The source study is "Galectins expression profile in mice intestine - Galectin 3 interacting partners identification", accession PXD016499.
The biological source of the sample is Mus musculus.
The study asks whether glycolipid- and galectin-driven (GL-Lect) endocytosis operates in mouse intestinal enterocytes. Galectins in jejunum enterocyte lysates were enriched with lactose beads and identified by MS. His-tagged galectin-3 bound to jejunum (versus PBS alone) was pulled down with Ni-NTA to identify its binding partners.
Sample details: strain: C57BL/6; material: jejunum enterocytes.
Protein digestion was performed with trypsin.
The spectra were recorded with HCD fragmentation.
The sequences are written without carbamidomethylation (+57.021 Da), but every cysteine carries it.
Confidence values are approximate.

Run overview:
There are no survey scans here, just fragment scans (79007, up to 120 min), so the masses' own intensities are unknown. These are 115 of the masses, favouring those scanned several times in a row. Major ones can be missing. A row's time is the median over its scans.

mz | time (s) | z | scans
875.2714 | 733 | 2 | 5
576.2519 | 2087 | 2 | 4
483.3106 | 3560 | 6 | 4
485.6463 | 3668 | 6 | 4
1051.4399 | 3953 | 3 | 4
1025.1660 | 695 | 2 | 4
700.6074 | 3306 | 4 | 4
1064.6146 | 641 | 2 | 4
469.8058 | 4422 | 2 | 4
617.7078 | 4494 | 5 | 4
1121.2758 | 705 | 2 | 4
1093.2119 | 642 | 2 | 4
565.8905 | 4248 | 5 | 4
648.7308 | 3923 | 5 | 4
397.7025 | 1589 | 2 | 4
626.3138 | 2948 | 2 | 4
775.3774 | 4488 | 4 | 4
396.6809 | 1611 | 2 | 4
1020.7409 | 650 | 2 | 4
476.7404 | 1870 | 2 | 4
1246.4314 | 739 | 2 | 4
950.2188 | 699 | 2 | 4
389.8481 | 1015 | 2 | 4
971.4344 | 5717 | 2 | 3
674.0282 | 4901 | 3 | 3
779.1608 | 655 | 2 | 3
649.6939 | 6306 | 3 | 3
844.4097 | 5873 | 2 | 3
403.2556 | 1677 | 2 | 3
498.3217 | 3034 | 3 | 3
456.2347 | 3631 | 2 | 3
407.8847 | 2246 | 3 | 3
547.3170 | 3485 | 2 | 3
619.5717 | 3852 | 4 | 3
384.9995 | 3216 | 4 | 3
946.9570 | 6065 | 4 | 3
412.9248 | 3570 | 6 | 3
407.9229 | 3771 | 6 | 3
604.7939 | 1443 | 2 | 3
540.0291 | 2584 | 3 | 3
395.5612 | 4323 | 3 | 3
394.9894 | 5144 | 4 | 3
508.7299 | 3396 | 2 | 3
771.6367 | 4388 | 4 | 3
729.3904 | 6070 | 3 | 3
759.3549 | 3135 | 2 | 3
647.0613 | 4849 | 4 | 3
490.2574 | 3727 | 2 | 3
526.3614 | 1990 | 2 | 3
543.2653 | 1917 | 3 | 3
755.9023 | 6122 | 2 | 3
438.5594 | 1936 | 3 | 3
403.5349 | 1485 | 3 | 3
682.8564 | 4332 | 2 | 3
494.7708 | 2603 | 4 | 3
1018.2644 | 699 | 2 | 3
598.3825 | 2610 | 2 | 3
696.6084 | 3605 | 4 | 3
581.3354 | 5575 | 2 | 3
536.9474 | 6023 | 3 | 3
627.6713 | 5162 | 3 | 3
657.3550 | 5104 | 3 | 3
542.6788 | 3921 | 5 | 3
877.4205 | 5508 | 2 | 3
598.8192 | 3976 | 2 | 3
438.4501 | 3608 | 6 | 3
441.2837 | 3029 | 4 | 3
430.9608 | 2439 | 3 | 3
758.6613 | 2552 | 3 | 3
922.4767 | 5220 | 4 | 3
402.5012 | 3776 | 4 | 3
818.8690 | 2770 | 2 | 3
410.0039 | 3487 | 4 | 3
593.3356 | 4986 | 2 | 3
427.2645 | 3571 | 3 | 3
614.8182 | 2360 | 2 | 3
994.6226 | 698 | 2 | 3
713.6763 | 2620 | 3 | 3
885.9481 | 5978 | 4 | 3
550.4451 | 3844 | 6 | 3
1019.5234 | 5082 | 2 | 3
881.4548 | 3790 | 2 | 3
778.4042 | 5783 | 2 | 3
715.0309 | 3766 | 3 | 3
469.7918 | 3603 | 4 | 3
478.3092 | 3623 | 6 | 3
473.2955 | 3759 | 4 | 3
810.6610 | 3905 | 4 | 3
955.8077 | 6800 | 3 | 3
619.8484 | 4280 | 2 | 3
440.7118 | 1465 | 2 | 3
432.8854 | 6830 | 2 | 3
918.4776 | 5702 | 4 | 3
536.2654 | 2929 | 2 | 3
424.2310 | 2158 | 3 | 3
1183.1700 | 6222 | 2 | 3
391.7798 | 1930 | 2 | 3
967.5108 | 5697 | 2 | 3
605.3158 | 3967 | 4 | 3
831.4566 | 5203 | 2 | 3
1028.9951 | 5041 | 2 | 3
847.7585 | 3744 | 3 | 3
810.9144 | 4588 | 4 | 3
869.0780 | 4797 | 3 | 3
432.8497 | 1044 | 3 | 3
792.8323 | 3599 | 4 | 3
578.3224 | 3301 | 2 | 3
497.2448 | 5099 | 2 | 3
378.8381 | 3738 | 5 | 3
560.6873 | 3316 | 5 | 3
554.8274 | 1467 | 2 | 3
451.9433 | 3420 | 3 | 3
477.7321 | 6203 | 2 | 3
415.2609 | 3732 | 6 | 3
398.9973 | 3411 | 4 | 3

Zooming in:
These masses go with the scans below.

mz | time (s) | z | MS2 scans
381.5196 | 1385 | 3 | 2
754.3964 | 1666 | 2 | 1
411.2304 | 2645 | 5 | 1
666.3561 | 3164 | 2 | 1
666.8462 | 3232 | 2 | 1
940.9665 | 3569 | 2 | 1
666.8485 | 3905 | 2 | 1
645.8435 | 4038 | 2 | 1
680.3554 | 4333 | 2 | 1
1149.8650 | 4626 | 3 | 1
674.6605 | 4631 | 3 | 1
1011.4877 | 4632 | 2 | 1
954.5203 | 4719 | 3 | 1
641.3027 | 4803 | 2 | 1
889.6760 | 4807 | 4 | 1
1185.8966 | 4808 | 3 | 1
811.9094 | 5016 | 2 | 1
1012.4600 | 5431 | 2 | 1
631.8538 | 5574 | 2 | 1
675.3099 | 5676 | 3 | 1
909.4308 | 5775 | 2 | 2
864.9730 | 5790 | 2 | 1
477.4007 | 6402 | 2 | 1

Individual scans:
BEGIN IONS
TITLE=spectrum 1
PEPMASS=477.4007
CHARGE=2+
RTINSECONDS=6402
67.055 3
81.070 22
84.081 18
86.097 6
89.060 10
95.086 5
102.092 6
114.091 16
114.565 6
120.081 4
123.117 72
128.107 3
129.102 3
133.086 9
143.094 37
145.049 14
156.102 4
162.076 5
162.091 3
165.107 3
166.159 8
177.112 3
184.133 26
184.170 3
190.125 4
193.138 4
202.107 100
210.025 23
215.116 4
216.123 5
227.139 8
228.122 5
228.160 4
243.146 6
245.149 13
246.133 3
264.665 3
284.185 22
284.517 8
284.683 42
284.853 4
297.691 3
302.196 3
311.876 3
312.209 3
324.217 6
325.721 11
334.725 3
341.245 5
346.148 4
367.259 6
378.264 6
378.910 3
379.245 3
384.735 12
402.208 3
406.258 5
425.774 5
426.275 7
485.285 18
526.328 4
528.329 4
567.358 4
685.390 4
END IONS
Matched peaks: none
Peptide: none found

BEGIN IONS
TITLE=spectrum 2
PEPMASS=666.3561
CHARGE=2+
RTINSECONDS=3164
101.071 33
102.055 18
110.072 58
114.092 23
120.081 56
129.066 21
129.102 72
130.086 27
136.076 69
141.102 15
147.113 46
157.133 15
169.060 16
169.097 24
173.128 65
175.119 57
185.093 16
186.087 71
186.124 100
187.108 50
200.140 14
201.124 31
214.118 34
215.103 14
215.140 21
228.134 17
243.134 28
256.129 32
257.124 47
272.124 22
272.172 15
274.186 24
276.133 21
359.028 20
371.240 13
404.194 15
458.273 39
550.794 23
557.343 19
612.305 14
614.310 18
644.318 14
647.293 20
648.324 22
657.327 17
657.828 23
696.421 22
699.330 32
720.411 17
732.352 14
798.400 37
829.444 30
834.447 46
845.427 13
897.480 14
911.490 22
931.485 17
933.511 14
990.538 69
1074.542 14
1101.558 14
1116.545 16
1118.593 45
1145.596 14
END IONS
Matched peaks: 101.071: immonium Q, 136.076: immonium Y, 175.119: y1, 186.124: a2, 214.118: b2, 274.186: y2, 371.240: y3, 458.273: y4, 550.794: y10-H2O²⁺, 557.343: y5, 612.305: b6, 720.411: y6, 834.447: y7, 933.511: y8, 990.538: y9, 1101.558: y10-NH3, 1118.593: y10
Peptide: NVQGVNYVSPVR
Probability correct: 99%

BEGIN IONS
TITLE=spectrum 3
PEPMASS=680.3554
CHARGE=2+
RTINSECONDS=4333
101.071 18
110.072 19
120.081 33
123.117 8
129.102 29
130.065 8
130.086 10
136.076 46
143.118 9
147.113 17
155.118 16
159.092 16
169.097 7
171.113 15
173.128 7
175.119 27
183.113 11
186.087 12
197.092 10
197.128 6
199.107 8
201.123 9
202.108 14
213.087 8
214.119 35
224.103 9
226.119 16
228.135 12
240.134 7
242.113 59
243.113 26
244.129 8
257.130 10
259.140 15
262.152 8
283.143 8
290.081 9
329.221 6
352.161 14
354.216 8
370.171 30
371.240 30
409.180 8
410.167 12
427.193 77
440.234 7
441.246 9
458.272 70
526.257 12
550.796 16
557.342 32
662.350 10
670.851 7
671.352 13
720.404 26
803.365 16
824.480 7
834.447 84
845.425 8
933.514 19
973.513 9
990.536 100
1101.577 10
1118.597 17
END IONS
Against scan 2, this peptide measures about 28.00 Da heavier. Recurring here: scan 2's y3, y4, y5, y6, y7, y8, y9 and y10. Shifted by that mass: scan 2's b2 to 242.113.
Matched peaks: 101.071: immonium Q, 136.076: immonium Y, 175.119: y1, 186.087: internal QG, 197.128: internal PV, 214.119: a2, 224.103: b2-H2O, 228.135: internal VQ, 242.113: b2, 352.161: b3-H2O, 354.216: y3-NH3, 370.171: b3, 371.240: y3, 409.180: b4-H2O, 410.167: b4-NH3, 427.193: b4, 441.246: y4-NH3, 458.272: y4, 526.257: b5, 550.796: y10-H2O²⁺, 557.342: y5, 671.352: prec-H2O²⁺, 720.404: y6, 803.365: b7, 834.447: y7, 933.514: y8, 973.513: y9-NH3, 990.536: y9, 1101.577: y10-NH3, 1118.597: y10
Peptide: (+27.99)-NVQGVNYVSPVR
Probability correct: 80%
Competing matches: another sequence or form 20%

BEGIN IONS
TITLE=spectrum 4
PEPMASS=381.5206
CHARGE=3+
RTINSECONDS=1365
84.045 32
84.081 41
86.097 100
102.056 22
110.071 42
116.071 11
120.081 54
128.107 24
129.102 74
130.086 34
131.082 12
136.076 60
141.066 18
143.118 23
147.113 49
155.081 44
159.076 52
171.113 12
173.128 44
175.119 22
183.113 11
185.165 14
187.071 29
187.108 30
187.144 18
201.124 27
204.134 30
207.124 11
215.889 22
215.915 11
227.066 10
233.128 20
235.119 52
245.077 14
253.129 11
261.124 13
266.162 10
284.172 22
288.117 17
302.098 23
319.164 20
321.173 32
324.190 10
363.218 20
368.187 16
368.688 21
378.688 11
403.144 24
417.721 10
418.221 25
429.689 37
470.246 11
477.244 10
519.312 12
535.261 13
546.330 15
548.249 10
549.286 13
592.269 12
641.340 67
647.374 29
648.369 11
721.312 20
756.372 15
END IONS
Matched peaks: 84.045: immonium E-H2O, 84.081: immonium K-NH3, 102.056: immonium E, 110.071: immonium H, 129.102: y1-H2O, 130.086: y1-NH3, 136.076: immonium Y, 147.113: y1, 173.128: a2, 183.113: b2-H2O, 201.124: b2, 266.162: y2-H2O, 284.172: y2, 288.117: internal TGE, 302.098: internal GED, 321.173: y5²⁺, 378.688: y6²⁺, 403.144: internal TGED, 641.340: y5, 756.372: y6
Peptide: VTGEDPYPHK
Probability correct: 99%

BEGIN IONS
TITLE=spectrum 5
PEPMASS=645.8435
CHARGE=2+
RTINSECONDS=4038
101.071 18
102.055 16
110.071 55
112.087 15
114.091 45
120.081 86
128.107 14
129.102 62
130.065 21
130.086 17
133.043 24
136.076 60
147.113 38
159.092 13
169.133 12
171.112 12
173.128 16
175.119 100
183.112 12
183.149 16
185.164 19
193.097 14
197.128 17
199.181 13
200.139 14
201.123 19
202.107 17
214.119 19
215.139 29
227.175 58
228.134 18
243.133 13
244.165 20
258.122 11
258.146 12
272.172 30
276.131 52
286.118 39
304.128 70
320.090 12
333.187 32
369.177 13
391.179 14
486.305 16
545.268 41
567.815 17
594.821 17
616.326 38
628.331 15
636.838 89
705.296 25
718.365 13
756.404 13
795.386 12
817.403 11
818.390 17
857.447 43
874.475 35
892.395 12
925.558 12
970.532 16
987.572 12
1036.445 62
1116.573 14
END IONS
Matched peaks: 102.055: immonium E, 112.087: immonium R-NH3, 120.081: immonium F, 175.119: y1, 276.131: a2, 286.118: b2-H2O, 304.128: b2, 567.815: y9²⁺, 636.838: prec-H2O²⁺, 756.404: y6-NH3, 857.447: y7-NH3, 874.475: y7, 970.532: y8-NH3, 987.572: y8, 1116.573: b9
Peptide: (+42.01)-NFITAEELRR
Probability correct: 35%
Competing matches: another sequence or form 65%

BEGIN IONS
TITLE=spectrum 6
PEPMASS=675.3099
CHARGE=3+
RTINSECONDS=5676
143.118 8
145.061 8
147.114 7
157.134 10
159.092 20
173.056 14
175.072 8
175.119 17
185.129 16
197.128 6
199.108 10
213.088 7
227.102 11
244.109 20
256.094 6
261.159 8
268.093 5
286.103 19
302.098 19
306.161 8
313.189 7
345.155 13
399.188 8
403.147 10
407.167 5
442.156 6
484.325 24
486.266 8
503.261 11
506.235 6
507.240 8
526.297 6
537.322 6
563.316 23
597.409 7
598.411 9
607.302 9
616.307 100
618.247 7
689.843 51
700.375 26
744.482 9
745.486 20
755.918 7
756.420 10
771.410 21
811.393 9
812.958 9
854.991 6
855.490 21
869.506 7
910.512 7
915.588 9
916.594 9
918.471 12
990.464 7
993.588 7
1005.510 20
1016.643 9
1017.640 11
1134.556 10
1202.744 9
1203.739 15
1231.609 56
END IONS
Matched peaks: 145.061: a2, 159.092: immonium W, 173.056: b2, 175.119: y1, 199.108: internal PE-CO, 227.102: internal PE, 244.109: internal GW, 302.098: b3, 345.155: internal TGW, 403.147: b4, 442.156: b5-H2O, 503.261: y9²⁺, 563.316: y5, 607.302: y11-H2O²⁺, 616.307: y11²⁺, 689.843: y12²⁺, 700.375: y6, 771.410: y7, 811.393: y14²⁺, 1005.510: y9, 1134.556: y10, 1231.609: y11
Peptide: DGETGWFPESFAHSITSR
Probability correct: 99%
Apparently also in the isolation window: IAQPGDHVSVTGIFLPVLR, 3+, precursor 673.72. Ions: 185.129: b2, 313.189: b3, 484.325: y4, 597.409: y5, 744.482: y6

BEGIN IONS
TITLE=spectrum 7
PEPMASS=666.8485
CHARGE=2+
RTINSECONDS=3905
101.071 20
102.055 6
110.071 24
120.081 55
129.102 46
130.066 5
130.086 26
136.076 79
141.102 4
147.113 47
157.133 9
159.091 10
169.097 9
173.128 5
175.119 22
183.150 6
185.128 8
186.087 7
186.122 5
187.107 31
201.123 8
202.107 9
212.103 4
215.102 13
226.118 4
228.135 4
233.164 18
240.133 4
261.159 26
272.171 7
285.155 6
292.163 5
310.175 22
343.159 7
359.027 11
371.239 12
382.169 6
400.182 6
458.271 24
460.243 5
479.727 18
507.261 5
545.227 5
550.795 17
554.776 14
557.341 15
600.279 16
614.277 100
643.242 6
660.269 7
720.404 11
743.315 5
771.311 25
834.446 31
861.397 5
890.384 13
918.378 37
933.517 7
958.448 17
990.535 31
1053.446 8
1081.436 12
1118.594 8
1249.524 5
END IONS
Compared with scan 2, the neutral mass is about 0.98 Da heavier. The peaks in common include scan 2's y3, y4, y5, y6, y7, y8, y9 and y10. Moved by the same mass: scan 2's b2 to 215.102.
Matched peaks: 101.071: immonium Q, 136.076: immonium Y, 175.119: y1, 187.107: a2, 215.102: b2, 285.155: internal VQG, 343.159: b3, 371.239: y3, 382.169: b4-H2O, 400.182: b4, 458.271: y4, 550.795: y10-H2O²⁺, 557.341: y5, 720.404: y6, 834.446: y7, 933.517: y8, 990.535: y9, 1118.594: y10
Peptide: N(+0.98)VQGVNYVSPVR
Probability correct: 98%

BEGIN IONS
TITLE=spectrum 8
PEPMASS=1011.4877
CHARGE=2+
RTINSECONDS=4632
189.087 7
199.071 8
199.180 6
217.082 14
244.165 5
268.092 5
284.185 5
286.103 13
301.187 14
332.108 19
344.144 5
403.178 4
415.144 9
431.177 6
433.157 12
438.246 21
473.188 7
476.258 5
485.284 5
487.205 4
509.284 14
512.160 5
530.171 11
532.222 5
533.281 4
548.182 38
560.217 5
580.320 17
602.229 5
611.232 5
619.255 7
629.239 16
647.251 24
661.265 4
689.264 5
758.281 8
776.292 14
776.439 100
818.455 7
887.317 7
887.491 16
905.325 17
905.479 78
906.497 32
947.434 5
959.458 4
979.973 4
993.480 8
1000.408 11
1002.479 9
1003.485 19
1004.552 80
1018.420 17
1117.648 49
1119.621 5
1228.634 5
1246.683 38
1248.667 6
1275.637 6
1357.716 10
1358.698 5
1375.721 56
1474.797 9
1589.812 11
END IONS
Matched peaks: 189.087: a2, 199.071: b2-H2O, 217.082: b2, 244.165: y2, 286.103: b3-H2O, 301.187: y3, 332.108: internal SED, 344.144: internal EDV, 415.144: b4-H2O, 431.177: internal SEDV, 433.157: b4, 438.246: y4, 473.188: internal EDVE, 476.258: internal PVAAH, 509.284: y5, 530.171: b5-H2O, 533.281: internal PVAAHG, 548.182: b5, 580.320: y6, 619.255: a6, 629.239: b6-H2O, 647.251: b6, 758.281: b7-H2O, 776.292: b7, 776.439: y8, 887.317: b8-H2O, 905.479: y9, 1000.408: b9-H2O, 1002.479: prec-H2O²⁺, 1004.552: y10, 1018.420: b9, 1246.683: y12, 1357.716: y13-H2O, 1358.698: y13-NH3, 1375.721: y13, 1474.797: y14, 1589.812: y15
Peptide: DTSEDVEELVEPVAAHGPK
Probability correct: 99%

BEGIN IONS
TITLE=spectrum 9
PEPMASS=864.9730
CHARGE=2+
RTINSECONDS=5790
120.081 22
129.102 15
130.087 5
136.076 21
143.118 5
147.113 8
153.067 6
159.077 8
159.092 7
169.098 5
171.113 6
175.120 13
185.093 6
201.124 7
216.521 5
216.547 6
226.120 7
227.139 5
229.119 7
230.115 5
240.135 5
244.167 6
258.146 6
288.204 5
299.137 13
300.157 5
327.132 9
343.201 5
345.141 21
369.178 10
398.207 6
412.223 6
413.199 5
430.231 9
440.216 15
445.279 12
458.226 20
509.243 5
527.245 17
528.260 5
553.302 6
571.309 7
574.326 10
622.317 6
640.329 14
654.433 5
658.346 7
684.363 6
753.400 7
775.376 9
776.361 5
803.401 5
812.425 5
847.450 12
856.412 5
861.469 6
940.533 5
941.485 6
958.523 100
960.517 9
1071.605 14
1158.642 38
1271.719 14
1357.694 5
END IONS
Matched peaks: 129.102: y1-H2O, 130.087: y1-NH3, 143.118: internal GL-CO, 147.113: y1, 159.077: b2, 171.113: internal GL, 185.093: internal PS, 201.124: internal LS, 229.119: internal DL, 230.115: b3, 258.146: y2-NH3, 300.157: internal ADL, 327.132: b4-H2O, 345.141: b4, 430.231: a5, 440.216: b5-H2O, 445.279: y4, 458.226: b5, 553.302: b6-H2O, 571.309: b6, 574.326: y5, 640.329: b7-H2O, 658.346: b7, 861.469: y8, 941.485: y9-NH3, 958.523: y9, 1071.605: y10, 1158.642: y11, 1271.719: y12
Peptide: SAADLLSLPSTVEGLQK
Probability correct: 99%

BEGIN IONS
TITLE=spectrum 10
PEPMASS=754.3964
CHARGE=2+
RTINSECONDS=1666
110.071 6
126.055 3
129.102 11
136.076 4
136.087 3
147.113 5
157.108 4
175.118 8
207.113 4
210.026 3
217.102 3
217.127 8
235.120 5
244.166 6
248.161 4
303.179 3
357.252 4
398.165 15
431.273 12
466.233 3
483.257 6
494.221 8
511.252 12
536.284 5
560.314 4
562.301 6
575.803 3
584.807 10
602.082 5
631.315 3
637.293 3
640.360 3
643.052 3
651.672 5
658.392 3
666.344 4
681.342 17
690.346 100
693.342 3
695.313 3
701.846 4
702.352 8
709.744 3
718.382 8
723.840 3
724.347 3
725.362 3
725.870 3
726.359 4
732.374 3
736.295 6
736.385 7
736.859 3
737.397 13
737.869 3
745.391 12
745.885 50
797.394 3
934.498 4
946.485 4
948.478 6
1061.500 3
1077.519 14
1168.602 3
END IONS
Matched peaks: 129.102: y1-H2O, 136.076: immonium Y, 147.113: y1, 431.273: y3, 466.233: b8-NH3²⁺, 560.314: y4, 562.301: b4, 631.315: b5-H2O, 681.342: b11²⁺, 745.391: prec-H2O²⁺, 745.885: prec-NH3²⁺, 946.485: y8, 948.478: b8, 1077.519: b9
Peptide: RYLESLGEEQRK
Probability correct: 90%

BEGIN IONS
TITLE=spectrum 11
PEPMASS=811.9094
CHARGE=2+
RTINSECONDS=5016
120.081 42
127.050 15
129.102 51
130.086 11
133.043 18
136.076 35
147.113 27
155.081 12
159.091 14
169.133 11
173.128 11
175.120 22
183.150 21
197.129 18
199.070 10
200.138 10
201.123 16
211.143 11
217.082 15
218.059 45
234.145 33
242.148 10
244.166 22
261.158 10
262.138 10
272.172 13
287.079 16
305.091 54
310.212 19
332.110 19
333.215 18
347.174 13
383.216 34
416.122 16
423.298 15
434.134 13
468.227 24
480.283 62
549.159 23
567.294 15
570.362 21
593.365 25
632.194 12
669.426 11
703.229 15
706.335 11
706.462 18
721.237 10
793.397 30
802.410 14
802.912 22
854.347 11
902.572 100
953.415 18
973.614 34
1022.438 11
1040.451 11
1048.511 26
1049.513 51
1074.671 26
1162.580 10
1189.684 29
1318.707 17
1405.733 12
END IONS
Matched peaks: 120.081: immonium F, 129.102: y1-H2O, 130.086: y1-NH3, 133.043: a1, 147.113: y1, 169.133: internal PV-CO, 197.129: internal PV, 199.070: internal SE-H2O, 217.082: internal SE, 218.059: b2, 234.145: y2, 261.158: internal IF, 287.079: b3-H2O, 305.091: b3, 310.212: internal PVI, 332.110: internal SED, 333.215: y3, 416.122: b4-H2O, 423.298: internal PVII, 434.134: b4, 480.283: y4, 549.159: b5, 570.362: internal PVIIF, 593.365: y5, 632.194: b6-H2O, 703.229: b7-H2O, 721.237: b7, 802.912: prec-H2O²⁺, 902.572: y8, 973.614: y9, 1074.671: y10, 1189.684: y11
Peptide: CGSEDTAPVIIFVSK
Probability correct: 99%

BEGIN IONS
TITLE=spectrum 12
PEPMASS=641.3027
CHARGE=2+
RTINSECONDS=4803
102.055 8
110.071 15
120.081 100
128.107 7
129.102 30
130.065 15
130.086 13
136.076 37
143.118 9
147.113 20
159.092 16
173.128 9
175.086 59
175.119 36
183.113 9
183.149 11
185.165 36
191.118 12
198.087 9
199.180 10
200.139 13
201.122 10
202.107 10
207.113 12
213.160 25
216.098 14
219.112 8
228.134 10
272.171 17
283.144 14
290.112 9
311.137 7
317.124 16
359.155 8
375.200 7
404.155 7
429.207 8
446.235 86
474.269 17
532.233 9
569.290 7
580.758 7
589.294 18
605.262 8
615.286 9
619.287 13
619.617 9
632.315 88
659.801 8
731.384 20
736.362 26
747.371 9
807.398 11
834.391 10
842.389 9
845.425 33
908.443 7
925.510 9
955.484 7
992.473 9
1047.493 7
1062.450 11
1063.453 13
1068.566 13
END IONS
Matched peaks: 120.081: immonium F, 159.092: immonium W, 175.119: y1, 207.113: a2, 404.155: internal SW(+15.99)N, 429.207: y4-NH3, 446.235: y4, 615.286: y5-NH3, 632.315: y5, 731.384: y6, 845.425: y7, 1047.493: y8
Peptide: FSW(+15.99)NVWPSSR
Probability correct: 90%

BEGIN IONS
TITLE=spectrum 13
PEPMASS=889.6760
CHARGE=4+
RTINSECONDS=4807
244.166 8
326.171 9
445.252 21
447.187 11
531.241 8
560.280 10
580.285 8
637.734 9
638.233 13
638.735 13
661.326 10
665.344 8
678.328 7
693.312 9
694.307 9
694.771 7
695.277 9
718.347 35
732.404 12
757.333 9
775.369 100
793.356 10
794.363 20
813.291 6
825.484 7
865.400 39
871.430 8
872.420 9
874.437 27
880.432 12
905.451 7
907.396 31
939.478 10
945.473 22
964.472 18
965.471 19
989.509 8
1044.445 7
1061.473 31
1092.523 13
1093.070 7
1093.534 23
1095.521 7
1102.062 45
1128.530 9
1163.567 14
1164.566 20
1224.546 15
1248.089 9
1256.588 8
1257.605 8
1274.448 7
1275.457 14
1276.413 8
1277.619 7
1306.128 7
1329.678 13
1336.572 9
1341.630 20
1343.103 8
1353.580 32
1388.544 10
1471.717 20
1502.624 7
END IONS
Matched peaks: 326.171: internal PEV, 445.252: y4, 447.187: internal PGYE, 531.241: b9²⁺, 560.280: y5, 661.326: y6, 678.328: b5, 718.347: y7, 775.369: y8, 793.356: b6, 874.437: y9, 907.396: b7, 939.478: y20²⁺, 945.473: y10, 1044.445: b9-NH3, 1061.473: b9, 1102.062: y23²⁺, 1224.546: b10, 1256.588: b23²⁺, 1341.630: b25²⁺, 1353.580: b11, 1471.717: y16
Peptide: (+42.01)-KCFSIDNPGYEPEVVAVHPGGDTVAVGGTDGNVR
Probability correct: 30%
Competing matches: another sequence or form 70%

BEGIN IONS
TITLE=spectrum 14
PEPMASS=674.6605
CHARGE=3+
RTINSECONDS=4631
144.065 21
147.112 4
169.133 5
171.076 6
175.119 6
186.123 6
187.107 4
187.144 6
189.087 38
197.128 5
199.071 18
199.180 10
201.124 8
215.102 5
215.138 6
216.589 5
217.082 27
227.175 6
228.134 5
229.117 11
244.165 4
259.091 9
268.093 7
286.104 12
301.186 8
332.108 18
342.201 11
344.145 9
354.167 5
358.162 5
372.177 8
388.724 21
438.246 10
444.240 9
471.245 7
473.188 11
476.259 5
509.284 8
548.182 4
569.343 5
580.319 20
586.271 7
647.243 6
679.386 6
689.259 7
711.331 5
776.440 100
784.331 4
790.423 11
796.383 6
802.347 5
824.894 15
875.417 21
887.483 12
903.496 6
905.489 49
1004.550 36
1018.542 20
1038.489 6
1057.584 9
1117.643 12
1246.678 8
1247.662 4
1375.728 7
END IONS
Same neutral mass as scan 8, at another charge and at about the same time. The peaks in common include that scan's y4, y5, y6, y8, y9, y10, y12 and y13.
Matched peaks: 147.112: y1, 169.133: internal PV-CO, 187.107: internal DV-CO, 189.087: a2, 197.128: internal PV, 199.071: b2-H2O, 201.124: internal VE-CO, 215.102: internal DV, 217.082: b2, 229.117: internal VE, 244.165: y2, 259.091: internal EE, 286.104: b3-H2O, 301.186: y3, 332.108: internal SED, 342.201: internal ELV, 344.145: internal EDV, 354.167: internal EEL-H2O, 358.162: internal VEE, 372.177: internal EEL, 388.724: y8²⁺, 438.246: y4, 444.240: y9-H2O²⁺, 471.245: internal VEEL, 473.188: internal EDVE, 476.259: internal PVAAH, 509.284: y5, 548.182: b5, 580.319: y6, 679.386: y7, 776.440: y8, 905.489: y9, 1004.550: y10, 1117.643: y11, 1246.678: y12, 1375.728: y13
Peptide: DTSEDVEELVEPVAAHGPK
Probability correct: 99%

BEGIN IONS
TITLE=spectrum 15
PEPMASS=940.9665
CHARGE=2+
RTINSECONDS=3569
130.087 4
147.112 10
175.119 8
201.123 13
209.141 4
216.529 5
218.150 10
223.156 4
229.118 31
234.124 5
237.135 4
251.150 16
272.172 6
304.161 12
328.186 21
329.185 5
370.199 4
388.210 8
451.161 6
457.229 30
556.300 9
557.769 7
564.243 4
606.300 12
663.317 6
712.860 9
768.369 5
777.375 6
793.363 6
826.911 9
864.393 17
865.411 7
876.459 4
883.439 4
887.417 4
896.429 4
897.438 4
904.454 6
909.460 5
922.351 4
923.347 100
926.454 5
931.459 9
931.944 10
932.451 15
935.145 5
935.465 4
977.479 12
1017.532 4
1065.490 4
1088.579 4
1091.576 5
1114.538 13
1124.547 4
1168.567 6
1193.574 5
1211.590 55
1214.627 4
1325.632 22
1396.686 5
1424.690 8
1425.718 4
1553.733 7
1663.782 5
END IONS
Matched peaks: 130.087: y1-NH3, 147.112: y1, 201.123: a2, 218.150: y2, 223.156: internal HL-CO, 229.118: b2, 251.150: internal HL, 328.186: b3, 329.185: y3-H2O, 457.229: b4, 556.300: b5, 557.769: y10²⁺, 606.300: y11²⁺, 663.317: y12²⁺, 712.860: y13²⁺, 768.369: y14-H2O²⁺, 777.375: y14²⁺, 793.363: y7, 826.911: y15²⁺, 864.393: y8, 876.459: a8, 883.439: y16²⁺, 887.417: b8-NH3, 904.454: b8, 931.944: prec-H2O²⁺, 932.451: prec-NH3²⁺, 977.479: y9, 1017.532: b9, 1088.579: b10, 1114.538: y10, 1193.574: y11-H2O, 1211.590: y11, 1325.632: y12, 1424.690: y13, 1553.733: y14, 1663.782: b15
Peptide: DLVEVNPHLATSEEEAK
Probability correct: 99%

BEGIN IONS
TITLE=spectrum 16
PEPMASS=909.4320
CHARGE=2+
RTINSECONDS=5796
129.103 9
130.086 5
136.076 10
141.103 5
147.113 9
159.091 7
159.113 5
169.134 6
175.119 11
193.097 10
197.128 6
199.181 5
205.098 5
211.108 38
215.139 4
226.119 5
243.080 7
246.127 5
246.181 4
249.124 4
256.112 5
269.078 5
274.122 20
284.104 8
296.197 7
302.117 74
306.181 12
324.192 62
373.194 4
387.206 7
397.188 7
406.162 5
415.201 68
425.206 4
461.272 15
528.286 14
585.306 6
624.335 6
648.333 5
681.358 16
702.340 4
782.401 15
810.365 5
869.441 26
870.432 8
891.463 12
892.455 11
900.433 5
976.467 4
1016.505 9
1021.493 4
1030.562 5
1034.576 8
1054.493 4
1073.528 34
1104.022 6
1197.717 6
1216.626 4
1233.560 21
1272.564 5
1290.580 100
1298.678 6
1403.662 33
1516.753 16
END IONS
Matched peaks: 129.103: y1-H2O, 130.086: y1-NH3, 136.076: immonium Y, 147.113: y1, 205.098: internal GF, 246.181: y2, 274.122: a2, 284.104: b2-H2O, 302.117: b2, 387.206: a3, 397.188: b3-H2O, 415.201: b3, 461.272: y5, 528.286: b4, 585.306: b5, 624.335: y6, 681.358: y7, 702.340: y14²⁺, 782.401: y8, 869.441: y9, 900.433: prec-H2O²⁺, 1016.505: y10, 1073.528: y11, 1233.560: y12, 1272.564: y13-H2O, 1290.580: y13, 1403.662: y14, 1516.753: y15
Peptide: (+42.01)-VCLIGCGFSTGYGSAVK
Probability correct: 85%
Competing matches: another sequence or form 15%

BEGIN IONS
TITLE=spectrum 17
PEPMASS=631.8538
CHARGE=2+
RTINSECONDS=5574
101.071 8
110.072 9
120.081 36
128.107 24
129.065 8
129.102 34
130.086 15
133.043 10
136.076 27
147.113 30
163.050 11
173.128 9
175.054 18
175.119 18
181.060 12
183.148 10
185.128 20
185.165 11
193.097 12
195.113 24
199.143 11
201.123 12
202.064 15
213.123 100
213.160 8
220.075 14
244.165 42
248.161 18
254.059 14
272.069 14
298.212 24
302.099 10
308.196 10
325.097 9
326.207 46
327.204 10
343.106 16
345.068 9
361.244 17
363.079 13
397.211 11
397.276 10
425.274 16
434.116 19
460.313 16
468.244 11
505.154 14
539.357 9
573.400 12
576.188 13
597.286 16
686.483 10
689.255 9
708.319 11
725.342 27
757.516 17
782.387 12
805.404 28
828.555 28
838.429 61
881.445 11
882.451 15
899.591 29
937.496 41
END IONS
Matched peaks: 101.071: immonium Q, 128.107: a1, 129.102: y1-H2O, 130.086: y1-NH3, 136.076: immonium Y, 147.113: y1, 185.128: a2, 185.165: internal IV-CO, 195.113: b2-H2O, 213.123: b2, 213.160: internal IV, 298.212: a3, 308.196: b3-H2O, 326.207: b3, 397.211: y3, 425.274: b4, 468.244: y4, 597.286: y5, 708.319: y6-NH3, 725.342: y6, 838.429: y7, 937.496: y8
Peptide: (+42.01)-LGIVLQEASYK
Probability correct: 85%
Competing matches: another sequence or form 15%

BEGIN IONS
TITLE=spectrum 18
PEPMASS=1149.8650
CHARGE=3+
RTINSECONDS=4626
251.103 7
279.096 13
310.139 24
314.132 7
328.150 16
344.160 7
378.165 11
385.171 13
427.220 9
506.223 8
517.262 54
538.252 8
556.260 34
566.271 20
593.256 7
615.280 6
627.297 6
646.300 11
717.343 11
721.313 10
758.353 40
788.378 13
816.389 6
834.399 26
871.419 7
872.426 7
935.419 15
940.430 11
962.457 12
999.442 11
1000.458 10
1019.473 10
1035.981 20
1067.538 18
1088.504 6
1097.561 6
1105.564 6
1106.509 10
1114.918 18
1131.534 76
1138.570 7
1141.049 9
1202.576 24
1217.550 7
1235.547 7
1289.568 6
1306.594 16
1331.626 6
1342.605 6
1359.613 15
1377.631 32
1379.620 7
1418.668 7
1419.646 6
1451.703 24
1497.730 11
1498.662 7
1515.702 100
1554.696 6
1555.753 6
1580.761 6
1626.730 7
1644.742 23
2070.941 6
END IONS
Matched peaks: 251.103: a2, 279.096: b2, 310.139: internal PET-H2O, 314.132: internal EPS, 328.150: internal PET, 378.165: b3, 385.171: internal PSEA, 427.220: internal PETV, 506.223: b4, 517.262: y5, 556.260: internal PETVE, 566.271: y11²⁺, 593.256: b5, 615.280: internal PVM(+15.99)AAE, 646.300: y6, 717.343: y7, 721.313: b6, 758.353: y15²⁺, 788.378: y8, 816.389: b7-H2O, 834.399: b7, 871.419: y9-CH4SO, 872.426: y9-CH4SO 13C, 935.419: y9, 962.457: b8, 1019.473: b9, 1035.981: y20²⁺, 1067.538: y11-CH4SO, 1088.504: b10-H2O, 1106.509: b10, 1131.534: y11, 1138.570: y12-CH4SO, 1202.576: y12, 1217.550: b11-H2O, 1235.547: b11, 1289.568: b12-NH3, 1306.594: b12, 1331.626: y13, 1359.613: b13-H2O, 1377.631: b13, 1418.668: y14, 1419.646: y28-NH3²⁺, 1451.703: y15-CH4SO, 1498.662: y15-NH3, 1515.702: y15, 1626.730: y16-H2O, 1644.742: y16, 2070.941: y20
Peptide: DYVQSQLQGSEAAPETVEPSEAPVM(+15.99)AAEPTGDK
Probability correct: 99%

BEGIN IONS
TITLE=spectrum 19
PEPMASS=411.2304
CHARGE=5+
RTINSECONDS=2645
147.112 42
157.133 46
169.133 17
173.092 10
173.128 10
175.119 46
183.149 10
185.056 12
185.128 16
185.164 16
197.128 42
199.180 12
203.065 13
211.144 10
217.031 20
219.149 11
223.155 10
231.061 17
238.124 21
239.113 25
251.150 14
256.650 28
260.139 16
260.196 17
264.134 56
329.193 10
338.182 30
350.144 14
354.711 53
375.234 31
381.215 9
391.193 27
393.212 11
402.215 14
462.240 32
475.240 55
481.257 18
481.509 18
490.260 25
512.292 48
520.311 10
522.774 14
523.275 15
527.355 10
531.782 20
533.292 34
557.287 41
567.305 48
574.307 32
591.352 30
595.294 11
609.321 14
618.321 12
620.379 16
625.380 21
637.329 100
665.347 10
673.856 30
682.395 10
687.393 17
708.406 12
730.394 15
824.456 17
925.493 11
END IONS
Matched peaks: 175.119: y1, 238.124: y3²⁺, 338.182: y2, 475.240: y3, 522.774: y8-H2O²⁺, 523.275: y8-H2O²⁺ 13C, 531.782: y8²⁺, 557.287: y4-NH3, 574.307: y4, 665.347: y11-NH3²⁺, 673.856: y11²⁺, 687.393: y5, 730.394: y12²⁺, 824.456: y6, 925.493: y7
Peptide: LQTHLLGNIHTHLVHYR
Probability correct: 99%

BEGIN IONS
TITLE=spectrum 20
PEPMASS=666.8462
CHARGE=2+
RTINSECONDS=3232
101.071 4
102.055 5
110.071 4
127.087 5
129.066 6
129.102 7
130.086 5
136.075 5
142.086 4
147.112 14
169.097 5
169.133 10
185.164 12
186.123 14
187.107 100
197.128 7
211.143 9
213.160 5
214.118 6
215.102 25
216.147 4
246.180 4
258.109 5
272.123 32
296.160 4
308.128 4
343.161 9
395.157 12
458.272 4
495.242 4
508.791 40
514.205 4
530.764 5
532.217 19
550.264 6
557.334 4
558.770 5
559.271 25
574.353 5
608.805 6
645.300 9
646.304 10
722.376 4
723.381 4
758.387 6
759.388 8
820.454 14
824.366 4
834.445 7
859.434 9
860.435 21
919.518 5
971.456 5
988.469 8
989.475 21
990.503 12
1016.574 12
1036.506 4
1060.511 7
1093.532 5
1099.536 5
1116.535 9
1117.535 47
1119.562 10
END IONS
Matched peaks: 101.071: immonium Q, 136.075: immonium Y, 187.107: a2, 215.102: b2, 343.161: b3, 458.272: y4, 557.334: y5, 834.445: y7
Peptide: N(+0.98)VQGVNYVSPVR
Probability correct: 30%
Competing matches: NVQ(+0.98)GVNYVSPVR 5%; another sequence or form 65%

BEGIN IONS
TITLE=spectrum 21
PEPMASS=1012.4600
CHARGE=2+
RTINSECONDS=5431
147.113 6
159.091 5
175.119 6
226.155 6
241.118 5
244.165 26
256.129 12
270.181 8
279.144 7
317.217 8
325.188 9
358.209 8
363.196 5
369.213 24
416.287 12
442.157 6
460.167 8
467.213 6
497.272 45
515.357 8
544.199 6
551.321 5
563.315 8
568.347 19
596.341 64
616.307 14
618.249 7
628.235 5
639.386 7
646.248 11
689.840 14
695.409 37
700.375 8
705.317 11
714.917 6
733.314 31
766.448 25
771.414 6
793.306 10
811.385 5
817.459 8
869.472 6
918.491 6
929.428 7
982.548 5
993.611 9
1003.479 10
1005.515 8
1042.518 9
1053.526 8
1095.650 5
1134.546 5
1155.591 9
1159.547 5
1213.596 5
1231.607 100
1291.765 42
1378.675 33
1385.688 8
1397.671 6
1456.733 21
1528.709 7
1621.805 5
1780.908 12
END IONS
Same neutral mass as scan 6, in a different charge state, but 4 min earlier. Recurring here: that scan's y6, y7, y9, y10, y11, y11²⁺, y12²⁺ and y14²⁺.
Matched peaks: 159.091: immonium W, 175.119: y1, 363.196: y3, 442.157: b5-H2O, 460.167: b5, 563.315: y5, 616.307: y11²⁺, 618.249: a6, 628.235: b6-H2O, 646.248: b6, 689.840: y12²⁺, 700.375: y6, 771.414: y7, 793.306: b7, 811.385: y14²⁺, 918.491: y8, 1005.515: y9, 1134.546: y10, 1213.596: y11-H2O, 1231.607: y11, 1378.675: y12
Peptide: DGETGWFPESFAHSITSR
Probability correct: 99%

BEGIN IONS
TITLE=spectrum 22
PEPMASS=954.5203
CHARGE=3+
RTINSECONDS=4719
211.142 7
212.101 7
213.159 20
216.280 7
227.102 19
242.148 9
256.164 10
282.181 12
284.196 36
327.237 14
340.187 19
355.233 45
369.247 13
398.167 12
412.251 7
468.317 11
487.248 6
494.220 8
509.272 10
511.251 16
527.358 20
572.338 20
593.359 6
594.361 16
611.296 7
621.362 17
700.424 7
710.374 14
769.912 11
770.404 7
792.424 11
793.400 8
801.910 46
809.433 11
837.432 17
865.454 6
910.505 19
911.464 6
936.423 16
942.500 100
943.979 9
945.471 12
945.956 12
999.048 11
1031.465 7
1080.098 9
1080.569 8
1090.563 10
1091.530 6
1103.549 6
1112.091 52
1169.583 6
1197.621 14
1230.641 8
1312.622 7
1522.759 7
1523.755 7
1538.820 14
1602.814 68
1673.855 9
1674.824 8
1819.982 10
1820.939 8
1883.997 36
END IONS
Matched peaks: 211.142: internal IP, 212.101: internal NP, 213.159: b2, 227.102: internal PE, 242.148: internal VAA, 256.164: internal AAI, 282.181: internal PLA, 284.196: b3, 327.237: a4, 340.187: internal PEI, 355.233: b4, 398.167: internal GNPE, 468.317: b5, 572.338: y5, 621.362: b7-H2O, 700.424: y6, 769.912: y15-CH4SO²⁺, 793.400: y15-NH3²⁺, 801.910: y15²⁺, 837.432: y16²⁺, 910.505: y18-CH4SO²⁺, 942.500: y18²⁺, 999.048: y19²⁺, 1090.563: y9, 1112.091: y21²⁺, 1197.621: y23²⁺, 1538.820: y15-CH4SO, 1602.814: y15, 1673.855: y16, 1819.982: y18-CH4SO, 1883.997: y18
Peptide: LVAAIGNPEIPLAPGSGTINM(+15.99)EKPQSIK
Probability correct: 90%

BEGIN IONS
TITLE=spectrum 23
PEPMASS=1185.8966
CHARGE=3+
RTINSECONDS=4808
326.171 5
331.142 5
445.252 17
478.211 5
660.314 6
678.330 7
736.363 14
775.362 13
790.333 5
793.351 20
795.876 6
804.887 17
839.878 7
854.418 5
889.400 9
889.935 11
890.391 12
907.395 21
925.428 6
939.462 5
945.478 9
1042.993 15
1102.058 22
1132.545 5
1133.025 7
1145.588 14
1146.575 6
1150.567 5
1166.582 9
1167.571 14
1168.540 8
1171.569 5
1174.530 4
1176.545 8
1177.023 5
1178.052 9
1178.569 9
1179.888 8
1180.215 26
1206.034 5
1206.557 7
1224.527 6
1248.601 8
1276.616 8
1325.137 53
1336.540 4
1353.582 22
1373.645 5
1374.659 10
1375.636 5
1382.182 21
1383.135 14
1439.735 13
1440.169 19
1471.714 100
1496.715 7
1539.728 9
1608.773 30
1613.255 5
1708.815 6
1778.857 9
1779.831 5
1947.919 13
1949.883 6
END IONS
Matched peaks: 326.171: internal PEV, 331.142: b2, 445.252: y4, 478.211: b3, 660.314: b5-H2O, 678.330: b5, 736.363: y16²⁺, 775.362: y8, 790.333: b13²⁺, 793.351: b6, 795.876: y17-H2O²⁺, 804.887: y17²⁺, 839.878: b14²⁺, 854.418: y18²⁺, 889.400: b15²⁺, 889.935: y19²⁺, 907.395: b7, 939.462: y20²⁺, 945.478: y10, 1042.993: b18²⁺, 1102.058: y23²⁺, 1145.588: y12, 1166.582: y24²⁺, 1179.888: prec-H2O³⁺, 1180.215: prec-NH3³⁺, 1206.034: b22²⁺, 1224.527: b10, 1276.616: y26²⁺, 1325.137: y27²⁺, 1336.540: b11-NH3, 1353.582: b11, 1373.645: y28-NH3²⁺, 1374.659: y15, 1382.182: y28²⁺, 1471.714: y16, 1539.728: y31²⁺, 1608.773: y17, 1613.255: y32²⁺, 1778.857: y19, 1947.919: b17
Peptide: (+42.01)-KCFSIDNPGYEPEVVAVHPGGDTVAVGGTDGNVR
Probability correct: 90%

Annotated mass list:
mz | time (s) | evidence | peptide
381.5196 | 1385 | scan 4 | VTGEDPYPHK
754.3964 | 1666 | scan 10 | RYLESLGEEQRK
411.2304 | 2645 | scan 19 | LQTHLLGNIHTHLVHYR
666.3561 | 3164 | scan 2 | NVQGVNYVSPVR
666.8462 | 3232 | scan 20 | N(+0.98)VQGVNYVSPVR (only a guess)
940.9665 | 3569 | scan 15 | DLVEVNPHLATSEEEAK
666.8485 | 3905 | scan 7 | N(+0.98)VQGVNYVSPVR
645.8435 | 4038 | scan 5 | (+42.01)-NFITAEELRR (only a guess)
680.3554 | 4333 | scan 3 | (+27.99)-NVQGVNYVSPVR (uncertain)
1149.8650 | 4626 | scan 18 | DYVQSQLQGSEAAPETVEPSEAPVM(+15.99)AAEPTGDK
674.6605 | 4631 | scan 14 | DTSEDVEELVEPVAAHGPK
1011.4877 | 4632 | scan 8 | DTSEDVEELVEPVAAHGPK
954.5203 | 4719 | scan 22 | LVAAIGNPEIPLAPGSGTINM(+15.99)EKPQSIK
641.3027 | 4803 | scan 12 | FSW(+15.99)NVWPSSR
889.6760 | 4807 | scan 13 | (+42.01)-KCFSIDNPGYEPEVVAVHPGGDTVAVGGTDGNVR (only a guess)
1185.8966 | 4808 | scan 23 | (+42.01)-KCFSIDNPGYEPEVVAVHPGGDTVAVGGTDGNVR
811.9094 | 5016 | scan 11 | CGSEDTAPVIIFVSK
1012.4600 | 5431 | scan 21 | DGETGWFPESFAHSITSR
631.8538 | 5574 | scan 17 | (+42.01)-LGIVLQEASYK
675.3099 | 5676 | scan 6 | DGETGWFPESFAHSITSR
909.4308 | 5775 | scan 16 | (+42.01)-VCLIGCGFSTGYGSAVK
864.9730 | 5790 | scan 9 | SAADLLSLPSTVEGLQK
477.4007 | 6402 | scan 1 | no label